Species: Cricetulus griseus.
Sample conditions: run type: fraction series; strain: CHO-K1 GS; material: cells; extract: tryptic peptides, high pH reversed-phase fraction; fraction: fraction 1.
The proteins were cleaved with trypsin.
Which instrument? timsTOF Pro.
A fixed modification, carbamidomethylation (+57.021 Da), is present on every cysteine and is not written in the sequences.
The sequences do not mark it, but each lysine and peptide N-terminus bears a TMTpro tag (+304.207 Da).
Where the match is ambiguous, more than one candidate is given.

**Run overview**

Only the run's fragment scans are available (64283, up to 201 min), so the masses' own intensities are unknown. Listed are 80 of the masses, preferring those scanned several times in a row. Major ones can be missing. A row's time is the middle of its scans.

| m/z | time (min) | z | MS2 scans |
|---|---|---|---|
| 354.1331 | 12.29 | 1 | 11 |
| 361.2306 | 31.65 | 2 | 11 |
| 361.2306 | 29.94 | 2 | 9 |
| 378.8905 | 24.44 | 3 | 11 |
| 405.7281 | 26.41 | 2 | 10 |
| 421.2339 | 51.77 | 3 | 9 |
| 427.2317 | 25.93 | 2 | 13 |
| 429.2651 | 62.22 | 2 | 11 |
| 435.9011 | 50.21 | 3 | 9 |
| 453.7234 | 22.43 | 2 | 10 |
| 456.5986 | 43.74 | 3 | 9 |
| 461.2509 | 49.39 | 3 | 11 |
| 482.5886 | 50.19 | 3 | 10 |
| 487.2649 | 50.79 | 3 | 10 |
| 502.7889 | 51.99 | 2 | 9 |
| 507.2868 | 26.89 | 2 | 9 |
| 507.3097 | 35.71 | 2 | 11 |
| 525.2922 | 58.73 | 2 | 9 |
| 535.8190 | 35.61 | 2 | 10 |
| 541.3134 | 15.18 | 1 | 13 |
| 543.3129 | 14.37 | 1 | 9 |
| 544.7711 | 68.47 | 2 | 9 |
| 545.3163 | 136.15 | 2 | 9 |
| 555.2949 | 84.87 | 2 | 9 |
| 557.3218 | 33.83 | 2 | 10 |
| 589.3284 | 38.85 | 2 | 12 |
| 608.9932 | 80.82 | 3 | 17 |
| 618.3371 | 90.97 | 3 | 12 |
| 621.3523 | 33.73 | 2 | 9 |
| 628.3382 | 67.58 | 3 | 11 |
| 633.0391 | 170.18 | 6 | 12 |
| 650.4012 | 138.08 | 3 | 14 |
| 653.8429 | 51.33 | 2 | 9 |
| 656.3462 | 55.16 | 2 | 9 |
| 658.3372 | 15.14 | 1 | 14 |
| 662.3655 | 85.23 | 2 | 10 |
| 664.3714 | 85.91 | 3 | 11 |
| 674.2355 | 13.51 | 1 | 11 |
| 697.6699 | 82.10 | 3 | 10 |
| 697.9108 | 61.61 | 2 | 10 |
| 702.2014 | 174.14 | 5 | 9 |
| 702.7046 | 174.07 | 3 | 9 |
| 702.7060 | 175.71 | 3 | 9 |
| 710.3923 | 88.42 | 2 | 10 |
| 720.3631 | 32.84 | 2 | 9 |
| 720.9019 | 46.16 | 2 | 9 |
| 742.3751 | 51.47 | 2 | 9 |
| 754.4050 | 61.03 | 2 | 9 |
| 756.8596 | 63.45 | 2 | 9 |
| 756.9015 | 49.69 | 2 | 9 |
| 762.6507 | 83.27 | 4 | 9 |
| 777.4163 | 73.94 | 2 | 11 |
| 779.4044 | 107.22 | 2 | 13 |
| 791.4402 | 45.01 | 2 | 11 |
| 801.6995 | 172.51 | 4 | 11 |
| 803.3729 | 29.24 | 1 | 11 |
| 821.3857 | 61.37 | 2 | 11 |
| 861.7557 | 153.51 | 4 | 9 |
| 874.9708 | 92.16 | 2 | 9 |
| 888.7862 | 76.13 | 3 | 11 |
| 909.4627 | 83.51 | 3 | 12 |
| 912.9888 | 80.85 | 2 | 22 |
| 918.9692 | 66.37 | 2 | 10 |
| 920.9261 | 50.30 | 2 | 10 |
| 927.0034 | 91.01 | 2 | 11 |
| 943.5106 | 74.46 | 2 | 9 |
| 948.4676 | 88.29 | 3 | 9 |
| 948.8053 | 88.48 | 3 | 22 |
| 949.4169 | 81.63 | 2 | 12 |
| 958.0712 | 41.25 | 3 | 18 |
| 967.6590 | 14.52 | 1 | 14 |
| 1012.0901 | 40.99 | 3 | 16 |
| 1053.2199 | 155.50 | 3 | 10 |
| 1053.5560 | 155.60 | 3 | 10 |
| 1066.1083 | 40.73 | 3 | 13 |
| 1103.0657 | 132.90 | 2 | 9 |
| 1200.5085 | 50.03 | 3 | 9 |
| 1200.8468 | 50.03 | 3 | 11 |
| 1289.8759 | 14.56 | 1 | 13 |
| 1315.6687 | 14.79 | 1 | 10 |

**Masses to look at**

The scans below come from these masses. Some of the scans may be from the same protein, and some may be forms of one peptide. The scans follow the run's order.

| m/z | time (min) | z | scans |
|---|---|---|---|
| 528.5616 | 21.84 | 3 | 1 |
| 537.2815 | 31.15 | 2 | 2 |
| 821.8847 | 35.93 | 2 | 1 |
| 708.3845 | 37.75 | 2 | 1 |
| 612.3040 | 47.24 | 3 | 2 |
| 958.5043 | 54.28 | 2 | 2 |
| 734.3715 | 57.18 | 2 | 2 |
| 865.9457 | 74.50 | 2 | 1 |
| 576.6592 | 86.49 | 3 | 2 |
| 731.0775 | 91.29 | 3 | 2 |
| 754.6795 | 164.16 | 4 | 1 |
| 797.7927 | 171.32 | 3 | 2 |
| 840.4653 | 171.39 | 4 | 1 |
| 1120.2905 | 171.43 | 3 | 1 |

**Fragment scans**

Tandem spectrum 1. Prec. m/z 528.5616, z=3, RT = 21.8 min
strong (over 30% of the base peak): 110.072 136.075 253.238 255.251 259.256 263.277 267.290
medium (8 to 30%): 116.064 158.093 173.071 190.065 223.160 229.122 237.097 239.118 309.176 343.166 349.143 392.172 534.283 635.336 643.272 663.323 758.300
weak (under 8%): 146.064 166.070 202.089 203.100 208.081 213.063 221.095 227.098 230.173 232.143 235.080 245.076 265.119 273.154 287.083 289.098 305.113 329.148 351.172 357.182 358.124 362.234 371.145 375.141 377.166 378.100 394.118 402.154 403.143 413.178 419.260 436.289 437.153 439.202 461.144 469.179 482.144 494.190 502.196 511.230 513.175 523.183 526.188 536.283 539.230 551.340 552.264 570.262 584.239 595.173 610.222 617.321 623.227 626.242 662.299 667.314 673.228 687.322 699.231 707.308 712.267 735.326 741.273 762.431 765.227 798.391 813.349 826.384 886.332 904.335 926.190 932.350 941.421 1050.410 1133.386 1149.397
Rank 1: GGDEYDNHCGR (0.90)
Protein: Cation-dependent mannose-6-phosphate receptor (M6pr, A0A8C2MCD2)
Peaks accounted for:
- 110.072: H immonium
- 136.075: Y immonium
- 158.093: y1-NH3
- 232.143: y2
- 265.119: y4²⁺
- 362.234: b1
- 371.145: y6-NH3²⁺
- 375.141: y3-NH3
- 392.172: y3
- 419.260: b2
- 534.283: b3
- 626.242: y5-NH3
- 635.336: a4
- 643.272: y5
- 663.323: b4
- 741.273: y6-NH3
- 758.300: y6
- 798.391: a5
- 826.384: b5
- 904.335: y7-NH3
- 941.421: b6
- 1050.410: y8

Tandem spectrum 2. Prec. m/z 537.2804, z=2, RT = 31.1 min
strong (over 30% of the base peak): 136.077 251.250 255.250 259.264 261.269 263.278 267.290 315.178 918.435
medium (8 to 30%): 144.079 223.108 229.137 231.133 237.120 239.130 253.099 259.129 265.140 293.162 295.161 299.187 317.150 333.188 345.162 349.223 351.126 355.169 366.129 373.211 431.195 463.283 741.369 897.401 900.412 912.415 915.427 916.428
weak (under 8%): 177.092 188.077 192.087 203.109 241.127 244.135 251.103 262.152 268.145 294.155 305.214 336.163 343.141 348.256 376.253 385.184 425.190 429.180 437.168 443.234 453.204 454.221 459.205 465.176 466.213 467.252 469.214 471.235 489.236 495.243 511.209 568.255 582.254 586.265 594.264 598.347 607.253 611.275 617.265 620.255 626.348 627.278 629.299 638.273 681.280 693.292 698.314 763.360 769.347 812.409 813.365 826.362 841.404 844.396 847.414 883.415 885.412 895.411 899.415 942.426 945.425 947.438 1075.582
Rank 1: unknown

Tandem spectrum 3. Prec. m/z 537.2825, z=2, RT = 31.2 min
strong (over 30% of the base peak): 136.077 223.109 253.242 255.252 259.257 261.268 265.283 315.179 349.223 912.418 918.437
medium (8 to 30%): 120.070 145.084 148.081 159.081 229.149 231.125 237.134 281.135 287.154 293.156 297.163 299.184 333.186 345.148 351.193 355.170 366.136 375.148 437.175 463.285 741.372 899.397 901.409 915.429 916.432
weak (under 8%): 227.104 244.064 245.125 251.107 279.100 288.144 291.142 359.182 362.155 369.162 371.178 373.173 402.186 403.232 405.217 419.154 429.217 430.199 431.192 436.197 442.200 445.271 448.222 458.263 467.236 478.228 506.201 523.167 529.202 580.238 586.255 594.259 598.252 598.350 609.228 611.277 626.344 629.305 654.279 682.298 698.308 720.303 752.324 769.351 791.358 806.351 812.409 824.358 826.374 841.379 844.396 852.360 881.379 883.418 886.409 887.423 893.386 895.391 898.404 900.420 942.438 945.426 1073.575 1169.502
Rank 1: ASYDASR (0.70); else another sequence or form (0.30)
Protein: Succinate--CoA ligase [ADP/GDP-forming] subunit alpha, mitochondrial (Suclg1, A0A8C2LLF2), if the peptide is right
Peaks accounted for:
- 136.077: Y immonium
- 245.125: y2-NH3
- 315.179: y3-H2O
- 333.186: y3
- 430.199: y4-H2O
- 431.192: y4-NH3
- 445.271: b2-H2O
- 463.285: b2
- 598.350: a3
- 611.277: y5
- 626.344: b3
- 698.308: y6
- 741.372: b4
- 812.409: b5

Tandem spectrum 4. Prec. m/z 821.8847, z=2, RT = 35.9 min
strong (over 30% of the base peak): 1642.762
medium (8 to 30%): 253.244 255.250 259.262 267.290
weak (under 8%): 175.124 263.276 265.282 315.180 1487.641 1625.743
Rank 1: AEGCSTEEGSGVR (0.60); else another sequence or form (0.40)
Protein: Cleavage and polyadenylation specificity factor subunit 1 (Cpsf1, A0A9J7FLW4), if the peptide is right
Peaks accounted for:
- 1642.762: precursor

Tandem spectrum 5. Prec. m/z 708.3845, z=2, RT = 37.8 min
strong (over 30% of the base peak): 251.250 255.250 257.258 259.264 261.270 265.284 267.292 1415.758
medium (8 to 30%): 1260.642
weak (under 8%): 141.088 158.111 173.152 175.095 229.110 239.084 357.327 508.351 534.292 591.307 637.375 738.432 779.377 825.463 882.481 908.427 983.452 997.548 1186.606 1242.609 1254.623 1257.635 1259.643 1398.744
Rank 1: NDGSTEGK (0.90)
Protein: Cleavage and polyadenylation specificity factor subunit 1 (Cpsf1, A0A9J7FLW4)
Peaks accounted for:
- 508.351: y2
- 534.292: b2
- 591.307: b3
- 637.375: y3
- 738.432: y4
- 779.377: b5
- 825.463: y5
- 882.481: y6
- 908.427: b6
- 1415.758: precursor

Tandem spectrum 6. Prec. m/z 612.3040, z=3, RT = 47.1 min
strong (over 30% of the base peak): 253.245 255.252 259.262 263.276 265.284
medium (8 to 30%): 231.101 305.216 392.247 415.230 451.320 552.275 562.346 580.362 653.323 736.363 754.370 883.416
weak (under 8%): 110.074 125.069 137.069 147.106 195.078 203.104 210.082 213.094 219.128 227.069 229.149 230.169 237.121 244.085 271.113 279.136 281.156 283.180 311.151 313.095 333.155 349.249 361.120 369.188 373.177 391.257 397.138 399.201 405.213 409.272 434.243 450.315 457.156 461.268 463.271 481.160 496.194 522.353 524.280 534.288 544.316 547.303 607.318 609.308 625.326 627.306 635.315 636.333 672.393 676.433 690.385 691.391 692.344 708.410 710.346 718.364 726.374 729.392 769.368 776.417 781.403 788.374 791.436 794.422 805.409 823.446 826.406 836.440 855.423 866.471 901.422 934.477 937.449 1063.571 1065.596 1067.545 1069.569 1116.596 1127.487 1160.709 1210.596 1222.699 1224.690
Rank 1: SCTTEEDQEK (0.99)
Protein: GMP synthase [glutamine-hydrolyzing] (H671_1g3024, A0A061IIS2)
Peaks accounted for:
- 305.216: tag ion
- 392.247: b1
- 451.320: y1
- 524.280: a2
- 552.275: b2
- 562.346: y2-H2O
- 580.362: y2
- 625.326: a3
- 635.315: b3-H2O
- 653.323: b3
- 691.391: y3-NH3
- 726.374: a4
- 736.363: b4-H2O
- 754.370: b4
- 823.446: y4
- 855.423: a5
- 883.416: b5
- 934.477: y5-H2O
- 1127.487: b7

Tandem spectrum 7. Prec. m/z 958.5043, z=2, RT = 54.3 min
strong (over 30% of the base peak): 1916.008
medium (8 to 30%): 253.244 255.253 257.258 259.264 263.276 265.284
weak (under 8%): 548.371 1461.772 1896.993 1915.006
Rank 1: AESTEQESTTPK (0.60); else another sequence or form (0.40)
Protein: Cleavage and polyadenylation specificity factor subunit 1 (Cpsf1, A0A9J7FLW4), if the peptide is right
Peaks accounted for:
- 548.371: y2
- 1916.008: precursor

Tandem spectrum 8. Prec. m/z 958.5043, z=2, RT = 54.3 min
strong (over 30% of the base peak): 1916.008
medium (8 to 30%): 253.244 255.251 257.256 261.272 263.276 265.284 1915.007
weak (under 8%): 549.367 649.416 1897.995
Rank 1: AESTEQESTTPK (0.60); else another sequence or form (0.40)
Protein: Cleavage and polyadenylation specificity factor subunit 1 (Cpsf1, A0A9J7FLW4), if the peptide is right
Peaks accounted for:
- 649.416: y3
- 1916.008: precursor

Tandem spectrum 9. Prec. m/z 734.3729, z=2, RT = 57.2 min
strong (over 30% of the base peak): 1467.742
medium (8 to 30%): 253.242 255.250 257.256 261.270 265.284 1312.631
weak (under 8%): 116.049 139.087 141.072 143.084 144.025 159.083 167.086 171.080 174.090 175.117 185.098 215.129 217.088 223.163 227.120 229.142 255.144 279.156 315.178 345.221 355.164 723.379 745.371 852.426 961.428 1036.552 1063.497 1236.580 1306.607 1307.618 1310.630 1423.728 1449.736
Rank 1: TTSEELACPR (0.90)
Protein: Exportin-6 (Xpo6, A0A8C2M0R9)
Peaks accounted for:
- 175.117: y1
- 255.144: y2-NH3
- 723.379: b4
- 745.371: y6
- 852.426: b5
- 961.428: y8
- 1036.552: b7
- 1467.742: precursor

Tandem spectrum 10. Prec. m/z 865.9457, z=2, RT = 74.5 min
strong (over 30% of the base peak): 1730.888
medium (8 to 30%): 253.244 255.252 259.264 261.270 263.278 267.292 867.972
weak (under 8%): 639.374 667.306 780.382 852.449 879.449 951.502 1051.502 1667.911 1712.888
Rank 1: SCDLVGDNDK (0.90)
Protein: Cation-dependent mannose-6-phosphate receptor (M6pr, A0A8C2MCD2)
Peaks accounted for:
- 667.306: b3
- 780.382: b4
- 852.449: y5
- 879.449: b5
- 951.502: y6
- 1051.502: b7
- 1730.888: precursor

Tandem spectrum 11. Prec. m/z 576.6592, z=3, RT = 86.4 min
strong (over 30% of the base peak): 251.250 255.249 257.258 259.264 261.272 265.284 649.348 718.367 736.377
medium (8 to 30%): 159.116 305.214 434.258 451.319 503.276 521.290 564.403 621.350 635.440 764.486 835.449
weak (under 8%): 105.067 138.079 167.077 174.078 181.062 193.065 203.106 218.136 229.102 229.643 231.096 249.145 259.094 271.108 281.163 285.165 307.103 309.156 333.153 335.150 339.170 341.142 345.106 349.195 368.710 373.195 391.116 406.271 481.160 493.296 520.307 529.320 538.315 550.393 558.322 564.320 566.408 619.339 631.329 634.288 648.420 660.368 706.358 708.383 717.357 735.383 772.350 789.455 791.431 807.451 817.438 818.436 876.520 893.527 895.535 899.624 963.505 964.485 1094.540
Rank 1: ESQSVEEALK (0.99)
Protein: GMP synthase [glutamine-hydrolyzing] (H671_1g3024, A0A061IIS2)
Peaks accounted for:
- 305.214: tag ion
- 434.258: b1
- 451.319: y1
- 493.296: a2
- 503.276: b2-H2O
- 521.290: b2
- 564.403: y2
- 621.350: a3
- 631.329: b3-H2O
- 635.440: y3
- 649.348: b3
- 708.383: a4
- 718.367: b4-H2O
- 736.377: b4
- 764.486: y4
- 807.451: a5
- 817.438: b5-H2O
- 835.449: b5
- 893.527: y5
- 964.485: b6

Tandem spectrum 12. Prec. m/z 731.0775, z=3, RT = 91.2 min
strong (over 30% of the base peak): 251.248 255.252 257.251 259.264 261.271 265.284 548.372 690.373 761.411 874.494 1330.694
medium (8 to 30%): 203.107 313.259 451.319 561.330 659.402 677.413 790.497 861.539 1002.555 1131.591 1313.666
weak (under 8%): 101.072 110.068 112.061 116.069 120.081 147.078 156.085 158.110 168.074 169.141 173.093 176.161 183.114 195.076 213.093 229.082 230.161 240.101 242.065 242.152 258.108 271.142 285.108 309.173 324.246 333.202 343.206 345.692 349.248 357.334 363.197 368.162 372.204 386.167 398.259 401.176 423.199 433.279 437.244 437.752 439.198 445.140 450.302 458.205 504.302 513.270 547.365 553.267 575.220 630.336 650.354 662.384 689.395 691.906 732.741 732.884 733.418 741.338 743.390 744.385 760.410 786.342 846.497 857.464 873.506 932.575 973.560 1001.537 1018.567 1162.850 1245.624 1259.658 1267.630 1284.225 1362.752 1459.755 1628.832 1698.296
Rank 1: QQEALQEQAALEPK (0.99)
Protein: CDK5 regulatory subunit associated protein 3 (Cdk5rap3, A0A8C2LKA0)
Peaks accounted for:
- 101.072: Q immonium
- 242.152: LQ internal
- 258.108: QE internal
- 271.142: QAA internal
- 386.167: QEQ internal
- 433.279: b1
- 451.319: y1
- 548.372: y2
- 561.330: b2
- 659.402: y3-H2O
- 662.384: a3
- 677.413: y3
- 690.373: b3
- 733.418: a4
- 743.390: b4-H2O
- 744.385: b4-NH3
- 761.411: b4
- 790.497: y4
- 846.497: a5
- 857.464: b5-NH3
- 861.539: y5
- 874.494: b5
- 932.575: y6
- 1002.555: b6
- 1131.591: b7
- 1259.658: b8
- 1313.666: b9-NH3
- 1330.694: b9

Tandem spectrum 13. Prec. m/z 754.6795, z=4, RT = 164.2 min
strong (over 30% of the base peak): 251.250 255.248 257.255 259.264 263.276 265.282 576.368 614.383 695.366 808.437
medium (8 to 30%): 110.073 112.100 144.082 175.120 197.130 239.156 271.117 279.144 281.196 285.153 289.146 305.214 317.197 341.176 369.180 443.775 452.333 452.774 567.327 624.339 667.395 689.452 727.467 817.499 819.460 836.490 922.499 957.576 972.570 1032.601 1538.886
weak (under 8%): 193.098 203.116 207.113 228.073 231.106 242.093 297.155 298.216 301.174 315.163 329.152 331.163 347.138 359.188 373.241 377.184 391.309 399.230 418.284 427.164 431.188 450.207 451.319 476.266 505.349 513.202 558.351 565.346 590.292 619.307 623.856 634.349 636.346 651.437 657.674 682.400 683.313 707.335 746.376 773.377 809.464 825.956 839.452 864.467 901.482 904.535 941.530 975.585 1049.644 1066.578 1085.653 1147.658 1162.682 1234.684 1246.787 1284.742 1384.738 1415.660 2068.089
Rank 1: ISALQSAGVVVSMSPAQLGSTIYK (0.90)
Protein: Succinate--CoA ligase [ADP/GDP-forming] subunit alpha, mitochondrial (Suclg1, A0A8C2LLF2)
Peaks accounted for:
- 305.214: tag ion
- 451.319: y1
- 558.351: b3-H2O
- 576.368: b3
- 614.383: y2
- 682.400: y10-H2O²⁺
- 689.452: b4
- 727.467: y3
- 904.535: b6
- 957.576: b7-H2O
- 972.570: y6
- 975.585: b7
- 1032.601: b8
- 1085.653: y7
- 1284.742: y9

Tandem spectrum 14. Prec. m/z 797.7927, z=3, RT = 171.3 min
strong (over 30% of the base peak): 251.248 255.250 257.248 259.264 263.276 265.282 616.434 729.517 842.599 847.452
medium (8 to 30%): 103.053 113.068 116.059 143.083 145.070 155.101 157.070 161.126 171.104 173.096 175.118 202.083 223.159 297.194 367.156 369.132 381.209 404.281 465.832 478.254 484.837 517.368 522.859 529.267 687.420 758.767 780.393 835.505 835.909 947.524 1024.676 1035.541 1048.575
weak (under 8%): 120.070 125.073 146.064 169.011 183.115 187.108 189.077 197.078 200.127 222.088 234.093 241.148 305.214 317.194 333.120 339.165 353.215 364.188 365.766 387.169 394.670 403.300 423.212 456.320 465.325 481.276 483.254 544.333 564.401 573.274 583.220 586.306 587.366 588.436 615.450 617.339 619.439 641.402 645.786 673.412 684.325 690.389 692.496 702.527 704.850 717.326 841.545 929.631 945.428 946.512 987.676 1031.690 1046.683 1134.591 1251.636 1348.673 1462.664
Rank 1: VLVLLSGGVDSTVCTALLNR (0.99)
Protein: GMP synthase [glutamine-hydrolyzing] (H671_1g3024, A0A061IIS2)
Peaks accounted for:
- 175.118: y1
- 202.083: SGG internal
- 305.214: tag ion
- 333.120: CTA internal
- 404.281: b1
- 517.368: b2
- 588.436: a3
- 616.434: b3
- 687.420: y6
- 729.517: b4
- 842.599: b5
- 847.452: y7
- 929.631: b6
- 946.512: y8
- 1134.591: y10
- 1348.673: y12

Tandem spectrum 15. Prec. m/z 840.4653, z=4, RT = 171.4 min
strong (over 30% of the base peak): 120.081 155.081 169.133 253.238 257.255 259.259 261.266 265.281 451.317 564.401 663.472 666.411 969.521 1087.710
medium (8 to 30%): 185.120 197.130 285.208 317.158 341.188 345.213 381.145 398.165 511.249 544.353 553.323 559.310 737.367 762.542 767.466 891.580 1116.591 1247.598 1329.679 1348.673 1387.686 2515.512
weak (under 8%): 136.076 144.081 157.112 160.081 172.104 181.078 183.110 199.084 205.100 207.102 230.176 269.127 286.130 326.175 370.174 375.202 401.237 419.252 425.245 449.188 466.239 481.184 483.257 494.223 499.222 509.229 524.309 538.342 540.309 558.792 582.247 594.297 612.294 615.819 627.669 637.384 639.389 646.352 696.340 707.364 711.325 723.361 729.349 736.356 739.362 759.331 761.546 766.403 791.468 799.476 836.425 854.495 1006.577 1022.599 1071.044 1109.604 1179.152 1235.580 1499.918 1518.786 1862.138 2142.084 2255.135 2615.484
Rank 1: TFITSDFMTGIAATPGNEIPVEVVLK (0.99)
Protein: GMP synthase [glutamine-hydrolyzing] (H671_1g3024, A0A061IIS2)
Peaks accounted for:
- 120.081: F immonium
- 370.174: TPGN internal
- 398.165: PGNE internal
- 451.317: y1
- 511.249: PGNEI internal
- 524.309: PVEVV internal
- 544.353: y7²⁺
- 553.323: b2
- 564.401: y2
- 663.472: y3
- 666.411: b3
- 762.542: y4
- 767.466: b4
- 799.476: y12²⁺
- 854.495: b5
- 891.580: y5
- 969.521: b6
- 1087.710: y7
- 1116.591: b7
- 1348.673: b9
- 1387.686: b10-H2O
- 1518.786: b11
- 2255.135: b19-NH3

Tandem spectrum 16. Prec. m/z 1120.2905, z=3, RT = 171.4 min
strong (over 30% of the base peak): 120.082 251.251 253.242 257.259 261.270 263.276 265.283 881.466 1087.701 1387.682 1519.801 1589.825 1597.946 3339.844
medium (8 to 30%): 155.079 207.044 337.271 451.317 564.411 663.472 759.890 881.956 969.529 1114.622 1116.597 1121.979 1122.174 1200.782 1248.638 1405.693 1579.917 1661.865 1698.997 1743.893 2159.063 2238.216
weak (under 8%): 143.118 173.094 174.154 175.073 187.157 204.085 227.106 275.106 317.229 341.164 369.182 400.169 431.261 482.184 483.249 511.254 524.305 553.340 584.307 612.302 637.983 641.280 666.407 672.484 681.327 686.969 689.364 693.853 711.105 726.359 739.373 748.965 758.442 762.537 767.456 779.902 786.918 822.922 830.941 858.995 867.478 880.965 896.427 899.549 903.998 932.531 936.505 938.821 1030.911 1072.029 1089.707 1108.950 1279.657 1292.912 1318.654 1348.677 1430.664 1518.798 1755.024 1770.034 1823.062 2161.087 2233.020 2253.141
The same neutral mass as scan 15, at another charge and at about the same time. The peaks in common include that scan's b7, b9, b11, y1, y2, y3, y4 and y7.
Rank 1: TFITSDFMTGIAATPGNEIPVEVVLK (0.99)
Protein: GMP synthase [glutamine-hydrolyzing] (H671_1g3024, A0A061IIS2)
Peaks accounted for:
- 120.082: F immonium
- 451.317: y1
- 511.254: PGNEI internal
- 524.305: PVEVV internal
- 553.340: b2
- 564.411: y2
- 663.472: y3
- 666.407: b3
- 762.537: y4
- 767.456: b4
- 969.529: b6
- 1087.701: y7
- 1114.622: precursor-NH3³⁺
- 1116.597: b7
- 1200.782: y8
- 1348.677: b9
- 1387.682: b10-H2O
- 1405.693: b10
- 1518.798: b11
- 1579.917: y12-H2O
- 1589.825: b12
- 1597.946: y12
- 1698.997: y13
- 1743.893: b14-H2O
- 1770.034: y14
- 1823.062: y15-H2O
- 2159.063: b18

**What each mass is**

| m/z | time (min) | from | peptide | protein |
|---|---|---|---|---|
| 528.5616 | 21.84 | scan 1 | GGDEYDNHCGR | M6pr |
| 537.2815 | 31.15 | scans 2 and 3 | ASYDASR (uncertain) | Suclg1, if the peptide is right |
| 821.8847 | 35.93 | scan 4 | AEGCSTEEGSGVR (uncertain) | Cpsf1, if the peptide is right |
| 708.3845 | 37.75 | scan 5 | NDGSTEGK | Cpsf1 |
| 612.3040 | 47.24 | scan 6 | SCTTEEDQEK | GMP synthase [glutamine-hydrolyzing] (A0A061IIS2) |
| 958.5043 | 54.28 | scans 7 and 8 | AESTEQESTTPK (uncertain) | Cpsf1, if the peptide is right |
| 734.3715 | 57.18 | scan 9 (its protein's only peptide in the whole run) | TTSEELACPR | Xpo6 (rests on one peptide) |
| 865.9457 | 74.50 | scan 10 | SCDLVGDNDK | M6pr |
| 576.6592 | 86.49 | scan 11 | ESQSVEEALK | GMP synthase [glutamine-hydrolyzing] (A0A061IIS2) |
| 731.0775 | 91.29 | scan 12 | QQEALQEQAALEPK | Cdk5rap3 |
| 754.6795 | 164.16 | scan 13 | ISALQSAGVVVSMSPAQLGSTIYK | Suclg1 |
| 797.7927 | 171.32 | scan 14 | VLVLLSGGVDSTVCTALLNR | GMP synthase [glutamine-hydrolyzing] (A0A061IIS2) |
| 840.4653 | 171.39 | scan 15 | TFITSDFMTGIAATPGNEIPVEVVLK | GMP synthase [glutamine-hydrolyzing] (A0A061IIS2) |
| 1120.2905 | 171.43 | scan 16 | TFITSDFMTGIAATPGNEIPVEVVLK | GMP synthase [glutamine-hydrolyzing] (A0A061IIS2) |

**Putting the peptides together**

- Scans 1 and 10: 2 peptides of Cation-dependent mannose-6-phosphate receptor (M6pr, A0A8C2MCD2). These scans cover residues 32-41 and 125-135 of its 278 residues.
- Scans 6, 11, 14, 15 and 16: 4 peptides of GMP synthase [glutamine-hydrolyzing] (H671_1g3024, A0A061IIS2). These scans cover residues 255-274, 295-304, 504-513 and 655-680 of its 709 residues.